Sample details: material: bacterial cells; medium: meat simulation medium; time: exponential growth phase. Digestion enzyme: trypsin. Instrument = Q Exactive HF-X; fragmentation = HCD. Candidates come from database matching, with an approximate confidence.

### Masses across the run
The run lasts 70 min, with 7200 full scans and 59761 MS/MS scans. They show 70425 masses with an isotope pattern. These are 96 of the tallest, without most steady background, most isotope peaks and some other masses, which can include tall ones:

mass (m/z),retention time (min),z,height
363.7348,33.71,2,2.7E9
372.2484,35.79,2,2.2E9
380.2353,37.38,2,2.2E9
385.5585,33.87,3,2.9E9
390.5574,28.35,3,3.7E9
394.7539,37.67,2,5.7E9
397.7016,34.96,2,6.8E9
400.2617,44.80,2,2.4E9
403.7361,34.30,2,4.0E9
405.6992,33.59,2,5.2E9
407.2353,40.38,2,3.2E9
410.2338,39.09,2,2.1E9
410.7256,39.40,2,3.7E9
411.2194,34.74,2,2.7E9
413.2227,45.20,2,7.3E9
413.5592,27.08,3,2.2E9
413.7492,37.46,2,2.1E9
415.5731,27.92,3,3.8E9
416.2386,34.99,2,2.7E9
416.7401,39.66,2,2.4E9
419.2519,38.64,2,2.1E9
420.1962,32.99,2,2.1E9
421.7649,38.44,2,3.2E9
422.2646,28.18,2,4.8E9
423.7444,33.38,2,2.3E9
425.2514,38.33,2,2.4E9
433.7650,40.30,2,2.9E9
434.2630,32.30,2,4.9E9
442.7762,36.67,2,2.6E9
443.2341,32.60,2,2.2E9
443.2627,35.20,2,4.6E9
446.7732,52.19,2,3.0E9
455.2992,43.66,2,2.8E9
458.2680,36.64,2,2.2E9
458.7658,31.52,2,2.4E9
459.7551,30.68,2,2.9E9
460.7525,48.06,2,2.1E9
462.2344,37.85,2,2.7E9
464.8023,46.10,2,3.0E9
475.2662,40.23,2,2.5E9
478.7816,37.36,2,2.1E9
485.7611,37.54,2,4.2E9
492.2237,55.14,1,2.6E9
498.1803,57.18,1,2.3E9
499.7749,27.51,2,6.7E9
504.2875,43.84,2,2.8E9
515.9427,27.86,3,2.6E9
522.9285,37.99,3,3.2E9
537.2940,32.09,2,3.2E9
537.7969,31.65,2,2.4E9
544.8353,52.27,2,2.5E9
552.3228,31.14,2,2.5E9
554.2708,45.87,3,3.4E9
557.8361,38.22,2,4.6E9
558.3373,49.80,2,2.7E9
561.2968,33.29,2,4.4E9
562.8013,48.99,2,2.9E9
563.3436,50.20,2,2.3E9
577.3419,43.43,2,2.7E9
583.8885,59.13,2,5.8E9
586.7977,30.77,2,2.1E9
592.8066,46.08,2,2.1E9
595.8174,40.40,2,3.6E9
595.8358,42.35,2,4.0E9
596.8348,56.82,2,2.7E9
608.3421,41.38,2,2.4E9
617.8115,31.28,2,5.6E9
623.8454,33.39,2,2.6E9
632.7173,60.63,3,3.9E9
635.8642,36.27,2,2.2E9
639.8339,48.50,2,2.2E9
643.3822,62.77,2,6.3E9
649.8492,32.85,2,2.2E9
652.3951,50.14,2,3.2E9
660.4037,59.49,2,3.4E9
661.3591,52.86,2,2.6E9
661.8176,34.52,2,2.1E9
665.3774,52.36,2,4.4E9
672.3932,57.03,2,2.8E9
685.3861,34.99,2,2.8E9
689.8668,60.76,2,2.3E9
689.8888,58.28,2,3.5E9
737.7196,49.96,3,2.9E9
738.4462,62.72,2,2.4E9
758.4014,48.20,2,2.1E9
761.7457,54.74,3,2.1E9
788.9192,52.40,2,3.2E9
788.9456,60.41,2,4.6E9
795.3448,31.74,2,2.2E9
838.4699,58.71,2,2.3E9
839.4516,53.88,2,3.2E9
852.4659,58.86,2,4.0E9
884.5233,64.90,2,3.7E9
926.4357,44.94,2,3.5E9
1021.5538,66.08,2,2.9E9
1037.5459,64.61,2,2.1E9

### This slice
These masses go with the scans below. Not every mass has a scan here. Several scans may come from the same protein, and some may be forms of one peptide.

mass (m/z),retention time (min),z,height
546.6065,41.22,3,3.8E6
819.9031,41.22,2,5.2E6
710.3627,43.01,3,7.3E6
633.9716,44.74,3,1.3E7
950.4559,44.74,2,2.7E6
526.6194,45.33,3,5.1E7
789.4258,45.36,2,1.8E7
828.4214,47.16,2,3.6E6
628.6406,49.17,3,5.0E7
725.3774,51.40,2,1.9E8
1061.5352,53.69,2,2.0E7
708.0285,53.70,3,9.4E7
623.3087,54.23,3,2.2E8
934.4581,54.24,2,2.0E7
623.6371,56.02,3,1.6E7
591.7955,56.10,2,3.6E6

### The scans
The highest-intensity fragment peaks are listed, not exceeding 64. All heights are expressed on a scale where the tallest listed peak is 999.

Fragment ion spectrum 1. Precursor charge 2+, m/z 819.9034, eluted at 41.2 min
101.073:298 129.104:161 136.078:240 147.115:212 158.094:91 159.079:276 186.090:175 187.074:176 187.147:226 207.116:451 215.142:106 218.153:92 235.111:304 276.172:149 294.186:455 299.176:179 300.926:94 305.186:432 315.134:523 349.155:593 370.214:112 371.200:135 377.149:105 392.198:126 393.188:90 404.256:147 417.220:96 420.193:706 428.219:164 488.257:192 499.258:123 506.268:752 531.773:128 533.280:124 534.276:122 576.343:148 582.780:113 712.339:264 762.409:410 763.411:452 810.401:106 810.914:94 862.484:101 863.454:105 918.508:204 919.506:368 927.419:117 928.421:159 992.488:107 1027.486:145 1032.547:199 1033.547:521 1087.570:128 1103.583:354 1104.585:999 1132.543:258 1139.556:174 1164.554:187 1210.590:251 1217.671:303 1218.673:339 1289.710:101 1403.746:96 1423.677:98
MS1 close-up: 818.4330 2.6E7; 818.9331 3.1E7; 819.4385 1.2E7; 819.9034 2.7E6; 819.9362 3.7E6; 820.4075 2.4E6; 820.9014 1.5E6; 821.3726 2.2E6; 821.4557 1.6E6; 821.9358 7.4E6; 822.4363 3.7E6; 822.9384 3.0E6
Ions assigned:
147.115  y1 +K
294.186  y2 +F
506.268  y4 +PD
992.488  y8
1139.556  y9 +F
1210.590  y10 +A
187.074  b2 +DA
315.134  b3 +Q
428.219  b4 +I
499.258  b5 +A
1132.543  b10
129.104  y1-H2O
488.257  y4-H2O
159.079  a2
810.401  precursor-H2O(2+)
101.073  imm Q
Suggested sequence: DAQIAFEKNDPDFK with an M+1 precursor, confident
Protein: DNA-directed RNA polymerase subunit epsilon (rnpZA, A0A1D2KQ32)

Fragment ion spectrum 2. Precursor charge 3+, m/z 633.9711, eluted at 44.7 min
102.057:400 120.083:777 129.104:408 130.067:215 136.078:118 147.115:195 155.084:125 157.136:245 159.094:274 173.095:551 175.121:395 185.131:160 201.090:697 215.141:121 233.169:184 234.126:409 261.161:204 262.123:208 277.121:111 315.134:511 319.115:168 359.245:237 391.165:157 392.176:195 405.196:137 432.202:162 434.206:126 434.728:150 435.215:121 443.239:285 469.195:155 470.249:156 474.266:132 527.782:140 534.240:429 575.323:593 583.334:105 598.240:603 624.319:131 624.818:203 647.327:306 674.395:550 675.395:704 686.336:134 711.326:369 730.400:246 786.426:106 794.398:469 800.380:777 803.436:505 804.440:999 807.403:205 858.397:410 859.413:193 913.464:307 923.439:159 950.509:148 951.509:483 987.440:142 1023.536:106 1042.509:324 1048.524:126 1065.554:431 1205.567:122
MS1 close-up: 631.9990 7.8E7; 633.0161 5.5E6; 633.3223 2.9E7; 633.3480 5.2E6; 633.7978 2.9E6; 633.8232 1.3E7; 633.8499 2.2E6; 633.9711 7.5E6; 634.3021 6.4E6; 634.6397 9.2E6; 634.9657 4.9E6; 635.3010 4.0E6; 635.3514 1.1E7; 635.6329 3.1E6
Ions assigned:
175.121  y1 +R
469.195  y3 +M(ox)M(ox)
598.240  y4 +E
711.326  y5 +I
858.397  y6 +F
987.440  y7 +E
215.141  b2 +LT
686.336  b6
800.380  b7 +N
913.464  b8 +I
1042.509  b9 +E
405.196  y3-CH4SO
534.240  y4-CH4SO
647.327  y5-CH4SO
794.398  y6-CH4SO
923.439  y7-CH4SO
392.176  b7-NH3(2+)
102.057  imm E
120.083  imm F
136.078  imm Y
Suggested sequence: LTNHGYNIEFIEM(ox)M(ox)R, confident
Protein: DNA-directed RNA polymerase subunit epsilon (rnpZA, A0A1D2KQ32)
Probable second peptide in the scan: AENFEVTDAIR (2+), giving b2 201.090, b3 315.134, y3 359.245, y5 575.323, y6 674.395, y7 803.436, y8 950.509

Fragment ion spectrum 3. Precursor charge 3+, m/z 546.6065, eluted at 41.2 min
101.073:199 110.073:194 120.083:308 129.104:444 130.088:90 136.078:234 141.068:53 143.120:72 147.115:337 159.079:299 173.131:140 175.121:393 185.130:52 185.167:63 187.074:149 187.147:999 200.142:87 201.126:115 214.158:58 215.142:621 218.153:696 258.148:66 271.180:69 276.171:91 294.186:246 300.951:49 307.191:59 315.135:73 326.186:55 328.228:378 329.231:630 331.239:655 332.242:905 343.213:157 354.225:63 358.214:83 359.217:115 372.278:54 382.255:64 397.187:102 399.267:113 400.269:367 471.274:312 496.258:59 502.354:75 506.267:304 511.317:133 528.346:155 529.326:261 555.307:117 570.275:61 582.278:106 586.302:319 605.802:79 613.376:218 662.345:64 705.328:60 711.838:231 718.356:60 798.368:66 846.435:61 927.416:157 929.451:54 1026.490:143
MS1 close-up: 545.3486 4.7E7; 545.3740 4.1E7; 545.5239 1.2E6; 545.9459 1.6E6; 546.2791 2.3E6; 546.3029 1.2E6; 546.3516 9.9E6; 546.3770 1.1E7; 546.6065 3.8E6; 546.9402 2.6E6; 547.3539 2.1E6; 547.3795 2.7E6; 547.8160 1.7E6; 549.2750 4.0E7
Ions assigned:
147.115  y1 +K
294.186  y2 +F
506.267  y4 +PD
570.275  y9(2+)
605.802  y10(2+) +A
662.345  y11(2+) +I
187.074  b2 +DA
315.135  b3 +Q
129.104  y1-H2O
130.088  y1-NH3
159.079  a2
101.073  imm Q
120.083  imm F
Suggested sequence: DAQIAFEKNDPDFK, confident
Protein: DNA-directed RNA polymerase subunit epsilon (rnpZA, A0A1D2KQ32)

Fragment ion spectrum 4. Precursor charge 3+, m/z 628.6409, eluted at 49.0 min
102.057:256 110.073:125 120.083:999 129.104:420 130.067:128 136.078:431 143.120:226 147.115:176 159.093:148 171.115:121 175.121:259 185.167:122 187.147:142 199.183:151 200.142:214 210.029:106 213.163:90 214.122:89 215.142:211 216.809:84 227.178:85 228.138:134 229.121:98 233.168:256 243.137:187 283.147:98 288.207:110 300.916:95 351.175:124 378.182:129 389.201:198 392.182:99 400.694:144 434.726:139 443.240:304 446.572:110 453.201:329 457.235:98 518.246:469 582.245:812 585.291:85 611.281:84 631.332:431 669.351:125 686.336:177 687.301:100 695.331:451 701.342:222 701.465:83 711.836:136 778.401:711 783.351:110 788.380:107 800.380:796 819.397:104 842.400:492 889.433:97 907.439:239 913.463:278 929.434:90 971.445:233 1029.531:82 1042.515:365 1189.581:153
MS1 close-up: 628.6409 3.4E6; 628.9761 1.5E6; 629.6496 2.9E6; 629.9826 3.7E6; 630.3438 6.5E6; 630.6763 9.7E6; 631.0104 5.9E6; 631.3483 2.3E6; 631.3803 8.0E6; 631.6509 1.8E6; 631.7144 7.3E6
Against scan 2, the neutral mass is about 15.99 Da lighter. The peaks in common include that scan's b2, b6, b7, b8, b9 and y1. Shifted by that mass: that scan's y3 to 453.201, y4 to 582.245, y5 to 695.331, y6 to 842.400, y7 to 971.445.
Ions assigned:
175.121  y1 +R
453.201  y3 +MM(ox)
582.245  y4 +E
695.331  y5 +I
842.400  y6 +F
971.445  y7 +E
215.142  b2 +LT
686.336  b6
800.380  b7 +N
400.694  b7(2+)
913.463  b8 +I
457.235  b8(2+)
1042.515  b9 +E
1189.581  b10 +F
389.201  y3-CH4SO
518.246  y4-CH4SO
631.332  y5-CH4SO
778.401  y6-CH4SO
783.351  b7-NH3
392.182  b7-NH3(2+)
187.147  a2
200.142  internal-NI-CO
228.138  internal-NI
243.137  internal-IE
102.057  imm E
110.073  imm H
120.083  imm F
136.078  imm Y
Suggested sequence: LTNHGYNIEFIEMM(ox)R, tentative; LTNHGYNIEFIEM(ox)MR, tentative
Protein: DNA-directed RNA polymerase subunit epsilon (rnpZA, A0A1D2KQ32)

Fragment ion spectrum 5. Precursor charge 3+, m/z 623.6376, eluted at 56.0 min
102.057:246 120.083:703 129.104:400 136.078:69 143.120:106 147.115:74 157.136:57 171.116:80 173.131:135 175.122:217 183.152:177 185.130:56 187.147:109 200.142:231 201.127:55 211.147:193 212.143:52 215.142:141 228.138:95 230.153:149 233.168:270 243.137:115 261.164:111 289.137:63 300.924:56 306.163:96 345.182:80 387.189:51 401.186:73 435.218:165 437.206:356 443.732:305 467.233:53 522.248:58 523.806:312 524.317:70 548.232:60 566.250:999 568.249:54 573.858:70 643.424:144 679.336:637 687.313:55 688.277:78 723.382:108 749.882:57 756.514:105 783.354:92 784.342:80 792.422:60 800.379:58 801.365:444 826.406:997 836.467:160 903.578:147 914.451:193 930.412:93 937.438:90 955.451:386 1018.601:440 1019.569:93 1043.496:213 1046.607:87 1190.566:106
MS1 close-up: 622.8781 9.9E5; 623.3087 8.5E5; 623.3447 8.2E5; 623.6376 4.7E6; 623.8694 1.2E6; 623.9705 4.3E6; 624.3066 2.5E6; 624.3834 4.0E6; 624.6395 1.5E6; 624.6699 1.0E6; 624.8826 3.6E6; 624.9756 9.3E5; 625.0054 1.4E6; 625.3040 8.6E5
Ions assigned:
175.122  y1 +R
306.163  y2 +M
437.206  y3 +M
566.250  y4 +E
679.336  y5 +I
826.406  y6 +F
955.451  y7 +E
215.142  b2 +LT
467.233  b4 +N(deam)H
687.313  b6 +GY
801.365  b7 +N
401.186  b7(2+)
914.451  b8 +I
1043.496  b9 +E
522.248  b9(2+)
1190.566  b10 +F
289.137  y2-NH3
937.438  y7-H2O
783.354  b7-H2O
784.342  b7-NH3
187.147  a2
200.142  internal-NI-CO
228.138  internal-NI
233.168  internal-FI-CO
243.137  internal-IE
261.164  internal-FI
102.057  imm E
120.083  imm F
136.078  imm Y
Suggested sequence: LTN(deam)HGYNIEFIEMMR, fairly confident
Protein: DNA-directed RNA polymerase subunit epsilon (rnpZA, A0A1D2KQ32)

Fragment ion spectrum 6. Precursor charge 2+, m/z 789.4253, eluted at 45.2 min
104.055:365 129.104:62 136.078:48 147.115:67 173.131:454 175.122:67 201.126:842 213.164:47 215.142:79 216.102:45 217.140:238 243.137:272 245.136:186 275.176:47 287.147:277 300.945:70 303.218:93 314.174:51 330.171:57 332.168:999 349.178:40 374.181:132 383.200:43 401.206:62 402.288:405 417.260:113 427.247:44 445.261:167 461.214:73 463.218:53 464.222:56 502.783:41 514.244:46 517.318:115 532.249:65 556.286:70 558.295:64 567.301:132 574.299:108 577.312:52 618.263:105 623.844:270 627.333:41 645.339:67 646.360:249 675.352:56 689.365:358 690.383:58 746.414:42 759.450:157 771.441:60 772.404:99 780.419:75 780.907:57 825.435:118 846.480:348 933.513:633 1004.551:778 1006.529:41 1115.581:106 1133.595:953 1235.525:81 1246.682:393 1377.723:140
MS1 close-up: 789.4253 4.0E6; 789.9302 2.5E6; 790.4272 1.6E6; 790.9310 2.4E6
Ions assigned:
147.115  y1 +K
303.218  y2 +R
402.288  y3 +V
517.318  y4 +D
646.360  y5 +E
759.450  y6 +I
846.480  y7 +S
933.513  y8 +S
1004.551  y9 +A
502.783  y9(2+)
1133.595  y10 +E
567.301  y10(2+)
1246.682  y11 +I
623.844  y11(2+)
1377.723  y12 +M
689.365  y12(2+)
201.126  b2 +SL
332.168  b3 +M
574.299  b5 +IE
645.339  b6 +A
129.104  y1-H2O
1115.581  y10-H2O
558.295  y10-H2O(2+)
427.247  b4-H2O
556.286  b5-H2O
173.131  a2
780.419  precursor-H2O(2+)
780.907  precursor-NH3(2+)
215.142  internal-IE-CO
217.140  internal-LM-CO
243.137  internal-IE
245.136  internal-LM
314.174  internal-IEA
330.171  internal-SIE
374.181  internal-MIE
401.206  internal-IEAS
104.055  imm M
Suggested sequence: SLMIEASSIEDVRK, confident
Protein: DNA-directed RNA polymerase subunit epsilon (rnpZA, A0A1D2KQ32)

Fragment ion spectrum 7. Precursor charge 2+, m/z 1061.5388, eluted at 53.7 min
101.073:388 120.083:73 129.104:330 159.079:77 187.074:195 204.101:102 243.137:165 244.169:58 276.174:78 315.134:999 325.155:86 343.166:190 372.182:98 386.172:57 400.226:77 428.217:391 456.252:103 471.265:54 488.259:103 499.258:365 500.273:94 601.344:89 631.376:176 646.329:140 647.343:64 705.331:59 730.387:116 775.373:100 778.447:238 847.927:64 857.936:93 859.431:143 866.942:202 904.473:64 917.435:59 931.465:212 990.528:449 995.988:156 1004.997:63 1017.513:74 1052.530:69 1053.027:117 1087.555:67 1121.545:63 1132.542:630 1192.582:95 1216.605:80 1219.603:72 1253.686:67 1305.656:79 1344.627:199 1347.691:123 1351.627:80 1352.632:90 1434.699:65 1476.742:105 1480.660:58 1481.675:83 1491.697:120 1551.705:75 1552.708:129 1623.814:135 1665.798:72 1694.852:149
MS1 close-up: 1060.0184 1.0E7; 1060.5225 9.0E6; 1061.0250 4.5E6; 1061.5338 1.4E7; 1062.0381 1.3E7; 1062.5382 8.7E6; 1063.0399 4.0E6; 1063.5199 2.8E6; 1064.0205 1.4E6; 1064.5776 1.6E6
Compared with scan 3, the neutral mass is about 484.27 Da heavier. Shared peaks include that scan's b2 and b3. Shifted by that mass, divided by the ion's charge: scan 3's y1 to 631.376 (y5 here), y2 to 778.447 (y6 here), y4 to 990.528 (y8 here), y10(2+) to 847.927 (y14(2+) here), y11(2+) to 904.473 (y15(2+) here).
Ions assigned:
631.376  y5
778.447  y6 +F
990.528  y8 +PD
1219.603  y10 +ND
1347.691  y11 +K
1476.742  y12 +E
1623.814  y13 +F
1694.852  y14 +A
847.927  y14(2+)
904.473  y15(2+) +I
187.074  b2 +DA
315.134  b3 +Q
428.217  b4 +I
499.258  b5 +A
646.329  b6 +F
775.373  b7 +E
1017.513  b9 +KN
1132.542  b10 +D
1344.627  b12 +PD
1491.697  b13 +F
866.942  b15(2+) +KL
931.465  b16(2+) +E
995.988  b17(2+) +E
243.137  y2-H2O
372.182  y3-H2O
1087.555  y9-H2O
857.936  b15-H2O(2+)
159.079  a2
400.226  a4
471.265  a5
1052.530  precursor-H2O(2+)
1053.027  precursor-NH3(2+)
276.174  internal-FK
488.259  internal-PDFK
601.344  internal-PDFKL
730.387  internal-PDFKLE
101.073  imm Q
120.083  imm F
Suggested sequence: DAQIAFEKNDPDFKLEEI, confident
Protein: DNA-directed RNA polymerase subunit epsilon (rnpZA, A0A1D2KQ32)

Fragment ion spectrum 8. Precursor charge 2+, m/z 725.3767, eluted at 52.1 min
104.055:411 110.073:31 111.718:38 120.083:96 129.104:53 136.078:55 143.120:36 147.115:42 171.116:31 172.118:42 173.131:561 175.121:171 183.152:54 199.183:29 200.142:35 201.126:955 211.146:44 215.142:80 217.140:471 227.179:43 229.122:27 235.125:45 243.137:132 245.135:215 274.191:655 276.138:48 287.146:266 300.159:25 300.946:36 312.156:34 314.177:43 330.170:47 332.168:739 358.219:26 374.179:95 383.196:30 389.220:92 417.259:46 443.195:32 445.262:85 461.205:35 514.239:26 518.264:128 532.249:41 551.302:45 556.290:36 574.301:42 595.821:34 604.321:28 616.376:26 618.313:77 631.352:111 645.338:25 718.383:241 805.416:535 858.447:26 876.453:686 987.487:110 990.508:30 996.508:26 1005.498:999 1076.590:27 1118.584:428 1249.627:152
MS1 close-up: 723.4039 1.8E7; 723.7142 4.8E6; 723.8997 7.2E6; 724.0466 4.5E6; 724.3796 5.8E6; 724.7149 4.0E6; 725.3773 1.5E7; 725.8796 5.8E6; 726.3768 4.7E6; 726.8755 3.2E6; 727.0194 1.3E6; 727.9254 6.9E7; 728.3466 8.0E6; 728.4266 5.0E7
Against scan 6, this peptide measures about 128.10 Da lighter. Shared peaks include scan 6's b2, b3, b5 and b6. Moved by the same mass: scan 6's y2 to 175.121 (y1 here), y3 to 274.191 (y2 here), y4 to 389.220 (y3 here), y5 to 518.264 (y4 here), y6 to 631.352 (y5 here).
Ions assigned:
175.121  y1 +R
274.191  y2 +V
389.220  y3 +D
518.264  y4 +E
631.352  y5 +I
718.383  y6 +S
805.416  y7 +S
876.453  y8 +A
1005.498  y9 +E
1118.584  y10 +I
1249.627  y11 +M
201.126  b2 +SL
332.168  b3 +M
574.301  b5 +IE
645.338  b6 +A
858.447  y8-H2O
987.487  y9-H2O
556.290  b5-H2O
173.131  a2
215.142  internal-IE-CO
217.140  internal-LM-CO
243.137  internal-IE
245.135  internal-LM
314.177  internal-IEA
330.170  internal-SIE
358.219  internal-LMI
374.179  internal-MIE
104.055  imm M
Suggested sequence: SLMIEASSIEDVR, confident
Protein: DNA-directed RNA polymerase subunit epsilon (rnpZA, A0A1D2KQ32)

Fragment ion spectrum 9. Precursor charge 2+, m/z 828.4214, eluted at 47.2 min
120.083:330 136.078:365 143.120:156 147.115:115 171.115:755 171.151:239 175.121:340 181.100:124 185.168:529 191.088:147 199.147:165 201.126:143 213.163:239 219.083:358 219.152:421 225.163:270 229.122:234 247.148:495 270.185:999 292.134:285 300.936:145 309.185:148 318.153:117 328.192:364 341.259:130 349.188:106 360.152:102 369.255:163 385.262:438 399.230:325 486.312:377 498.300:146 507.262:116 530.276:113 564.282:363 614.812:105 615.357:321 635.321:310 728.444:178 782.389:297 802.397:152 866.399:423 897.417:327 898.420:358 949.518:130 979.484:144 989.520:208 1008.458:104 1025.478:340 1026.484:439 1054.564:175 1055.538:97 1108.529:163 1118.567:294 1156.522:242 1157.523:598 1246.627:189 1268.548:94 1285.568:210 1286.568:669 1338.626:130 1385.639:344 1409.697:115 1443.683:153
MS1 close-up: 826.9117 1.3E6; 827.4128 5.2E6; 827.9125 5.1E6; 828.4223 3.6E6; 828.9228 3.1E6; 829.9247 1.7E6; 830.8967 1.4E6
Ions assigned:
175.121  y1 +R
385.262  y3 +PL
486.312  y4 +T
615.357  y5 +E
728.444  y6 +I
989.520  y8 +NM(ox)
1118.567  y9 +E
1246.627  y10 +Q
1409.697  y11 +Y
247.148  b2 +VF
1054.564  y9-CH4SO
614.812  y10-H2O(2+)
219.152  a2
120.083  imm F
136.078  imm Y
Suggested sequence: VFYQENM(ox)IETPLR, confident
Protein: DNA-directed RNA polymerase subunit epsilon (rnpZA, A0A1D2KQ32)
Probable second peptide in the scan: VAVVEMQDFAGGTSSR (2+), giving b2 171.115, b3 270.185, y3 349.188, b4 369.255, b5 498.300, y5 507.262, y6 564.282, y7 635.321, y8 782.389, y9 897.417, y10 1025.478, y11 1156.522, y12 1285.568

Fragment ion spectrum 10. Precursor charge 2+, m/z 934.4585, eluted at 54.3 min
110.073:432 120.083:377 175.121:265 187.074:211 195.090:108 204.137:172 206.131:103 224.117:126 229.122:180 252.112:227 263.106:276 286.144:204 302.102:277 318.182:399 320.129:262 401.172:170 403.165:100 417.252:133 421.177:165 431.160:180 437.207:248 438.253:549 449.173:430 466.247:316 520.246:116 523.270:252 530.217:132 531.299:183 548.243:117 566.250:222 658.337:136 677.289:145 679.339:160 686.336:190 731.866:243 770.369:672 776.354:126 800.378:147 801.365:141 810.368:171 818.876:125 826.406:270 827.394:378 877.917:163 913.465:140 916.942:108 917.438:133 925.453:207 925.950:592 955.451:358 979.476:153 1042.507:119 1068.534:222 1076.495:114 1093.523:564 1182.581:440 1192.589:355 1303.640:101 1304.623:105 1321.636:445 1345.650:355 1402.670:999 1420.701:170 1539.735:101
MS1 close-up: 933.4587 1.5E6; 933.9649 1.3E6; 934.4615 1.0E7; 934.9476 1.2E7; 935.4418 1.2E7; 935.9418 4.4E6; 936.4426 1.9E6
Relative to scan 5, this peptide measures about 0.99 Da lighter. Recurring here: that scan's y1, y3, y4, y5, y6 and y7. Shifted by that mass: scan 5's b4 to 466.247, b6 to 686.336, b7 to 800.378, b8 to 913.465, b9 to 1042.507.
Ions assigned:
175.121  y1 +R
437.207  y3 +MM
566.250  y4 +E
679.339  y5 +I
826.406  y6 +F
955.451  y7 +E
1068.534  y8 +I
1182.581  y9 +N
1345.650  y10 +Y
1402.670  y11 +G
1539.735  y12 +H
770.369  y12(2+)
827.394  y13(2+) +N
877.917  y14(2+) +T
466.247  b4
523.270  b5 +G
686.336  b6 +Y
800.378  b7 +N
913.465  b8 +I
1042.507  b9 +E
548.243  y4-H2O
818.876  y13-NH3(2+)
438.253  a4
658.337  a6
925.453  precursor-H2O(2+)
925.950  precursor-NH3(2+)
195.090  internal-HG
224.117  internal-NH-CO
252.112  internal-NH
520.246  internal-YNIE
110.073  imm H
120.083  imm F
Suggested sequence: LTNHGYNIEFIEMMR, confident
Protein: DNA-directed RNA polymerase subunit epsilon (rnpZA, A0A1D2KQ32)

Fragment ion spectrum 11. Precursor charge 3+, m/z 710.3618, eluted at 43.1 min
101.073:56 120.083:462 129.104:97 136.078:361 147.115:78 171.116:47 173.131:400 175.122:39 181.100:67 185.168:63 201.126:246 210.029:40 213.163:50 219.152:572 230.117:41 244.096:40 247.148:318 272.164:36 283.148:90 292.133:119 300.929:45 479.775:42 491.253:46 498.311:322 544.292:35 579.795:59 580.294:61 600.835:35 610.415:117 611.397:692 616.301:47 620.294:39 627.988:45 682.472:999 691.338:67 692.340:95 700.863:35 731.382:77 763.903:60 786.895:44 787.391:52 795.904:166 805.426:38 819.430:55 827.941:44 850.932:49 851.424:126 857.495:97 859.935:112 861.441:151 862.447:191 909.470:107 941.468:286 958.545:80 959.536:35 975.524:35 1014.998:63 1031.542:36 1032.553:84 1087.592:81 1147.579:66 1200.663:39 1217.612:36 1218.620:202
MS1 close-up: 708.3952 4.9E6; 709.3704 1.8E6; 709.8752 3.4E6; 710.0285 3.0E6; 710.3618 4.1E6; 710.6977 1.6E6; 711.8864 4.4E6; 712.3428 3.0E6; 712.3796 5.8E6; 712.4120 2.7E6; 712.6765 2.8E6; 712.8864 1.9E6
Ions assigned:
147.115  y1 +K
491.253  y4 +ENT
857.495  y7 +PLR
958.545  y8 +T
479.775  y8(2+)
1087.592  y9 +E
600.835  y10(2+) +I
731.382  y12(2+) +NM(ox)
795.904  y13(2+) +E
859.935  y14(2+) +Q
941.468  y15(2+) +Y
1014.998  y16(2+) +F
247.148  b2 +VF
129.104  y1-H2O
763.903  y13-CH4SO(2+)
786.895  y13-H2O(2+)
787.391  y13-NH3(2+)
850.932  y14-H2O(2+)
851.424  y14-NH3(2+)
909.470  y15-CH4SO(2+)
219.152  a2
101.073  imm Q
120.083  imm F
136.078  imm Y
Suggested sequence: VFYQENM(ox)IETPLRENTK with an M+1 precursor, confident
Protein: DNA-directed RNA polymerase subunit epsilon (rnpZA, A0A1D2KQ32)

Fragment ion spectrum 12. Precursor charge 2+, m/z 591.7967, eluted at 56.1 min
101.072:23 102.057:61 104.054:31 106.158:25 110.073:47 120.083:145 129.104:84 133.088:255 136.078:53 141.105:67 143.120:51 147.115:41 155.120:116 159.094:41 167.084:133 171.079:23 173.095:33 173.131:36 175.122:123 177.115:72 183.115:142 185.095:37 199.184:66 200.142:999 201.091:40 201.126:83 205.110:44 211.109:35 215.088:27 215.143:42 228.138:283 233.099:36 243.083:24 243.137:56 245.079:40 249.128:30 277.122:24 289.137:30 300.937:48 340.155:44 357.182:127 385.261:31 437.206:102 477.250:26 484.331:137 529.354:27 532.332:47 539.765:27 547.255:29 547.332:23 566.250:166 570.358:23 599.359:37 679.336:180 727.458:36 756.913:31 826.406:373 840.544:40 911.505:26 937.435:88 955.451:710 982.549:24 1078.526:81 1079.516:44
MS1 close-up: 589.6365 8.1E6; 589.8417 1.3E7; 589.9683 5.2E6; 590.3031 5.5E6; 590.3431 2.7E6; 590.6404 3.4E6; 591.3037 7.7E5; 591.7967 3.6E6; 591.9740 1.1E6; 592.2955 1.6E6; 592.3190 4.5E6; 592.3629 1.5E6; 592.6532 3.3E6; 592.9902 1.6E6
Against scan 10, the neutral mass is about 685.32 Da lighter. The peaks in common include scan 10's y1, y3, y4, y5, y6 and y7. Shifted by that mass: that scan's b8 to 228.138 (b2 here), b9 to 357.182 (b3 here).
Ions assigned:
175.122  y1 +R
437.206  y3 +MM
566.250  y4 +E
679.336  y5 +I
826.406  y6 +F
955.451  y7 +E
228.138  b2 +NI
357.182  b3 +E
289.137  y2-NH3
937.435  y7-H2O
211.109  b2-NH3
340.155  b3-NH3
200.142  a2
215.143  internal-IE-CO
243.137  internal-IE
249.128  internal-EF-CO
277.122  internal-EF
102.057  imm E
104.054  imm M
120.083  imm F
Suggested sequence: NIEFIEMMR, confident
Protein: DNA-directed RNA polymerase subunit epsilon (rnpZA, A0A1D2KQ32)

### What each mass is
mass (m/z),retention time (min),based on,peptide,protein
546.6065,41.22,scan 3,DAQIAFEKNDPDFK,rnpZA
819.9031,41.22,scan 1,DAQIAFEKNDPDFK with an M+1 precursor,rnpZA
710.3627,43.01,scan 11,VFYQENM(ox)IETPLRENTK with an M+1 precursor,rnpZA
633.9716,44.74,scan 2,LTNHGYNIEFIEM(ox)M(ox)R,rnpZA
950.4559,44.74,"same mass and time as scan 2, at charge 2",LTNHGYNIEFIEM(ox)M(ox)R,rnpZA
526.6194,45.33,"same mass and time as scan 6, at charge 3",SLMIEASSIEDVRK,rnpZA
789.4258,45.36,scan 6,SLMIEASSIEDVRK,rnpZA
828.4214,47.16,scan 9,VFYQENM(ox)IETPLR,rnpZA
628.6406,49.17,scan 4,LTNHGYNIEFIEMM(ox)R (site uncertain),rnpZA
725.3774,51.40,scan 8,SLMIEASSIEDVR,rnpZA
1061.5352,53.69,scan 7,DAQIAFEKNDPDFKLEEI,rnpZA
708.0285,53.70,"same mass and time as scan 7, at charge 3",DAQIAFEKNDPDFKLEEI,rnpZA
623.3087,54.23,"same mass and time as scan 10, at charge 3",LTNHGYNIEFIEMMR,rnpZA
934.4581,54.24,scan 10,LTNHGYNIEFIEMMR,rnpZA
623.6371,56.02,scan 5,LTN(deam)HGYNIEFIEMMR,rnpZA
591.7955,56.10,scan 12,NIEFIEMMR,rnpZA

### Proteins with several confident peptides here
- Scans 1, 2, 3, 4, 5, 6, 7, 8, 9, 10, 11 and 12: 8 peptides of DNA-directed RNA polymerase subunit epsilon (rnpZA, A0A1D2KQ32). These scans cover residues 5-35 and 37-69 of its 69 residues.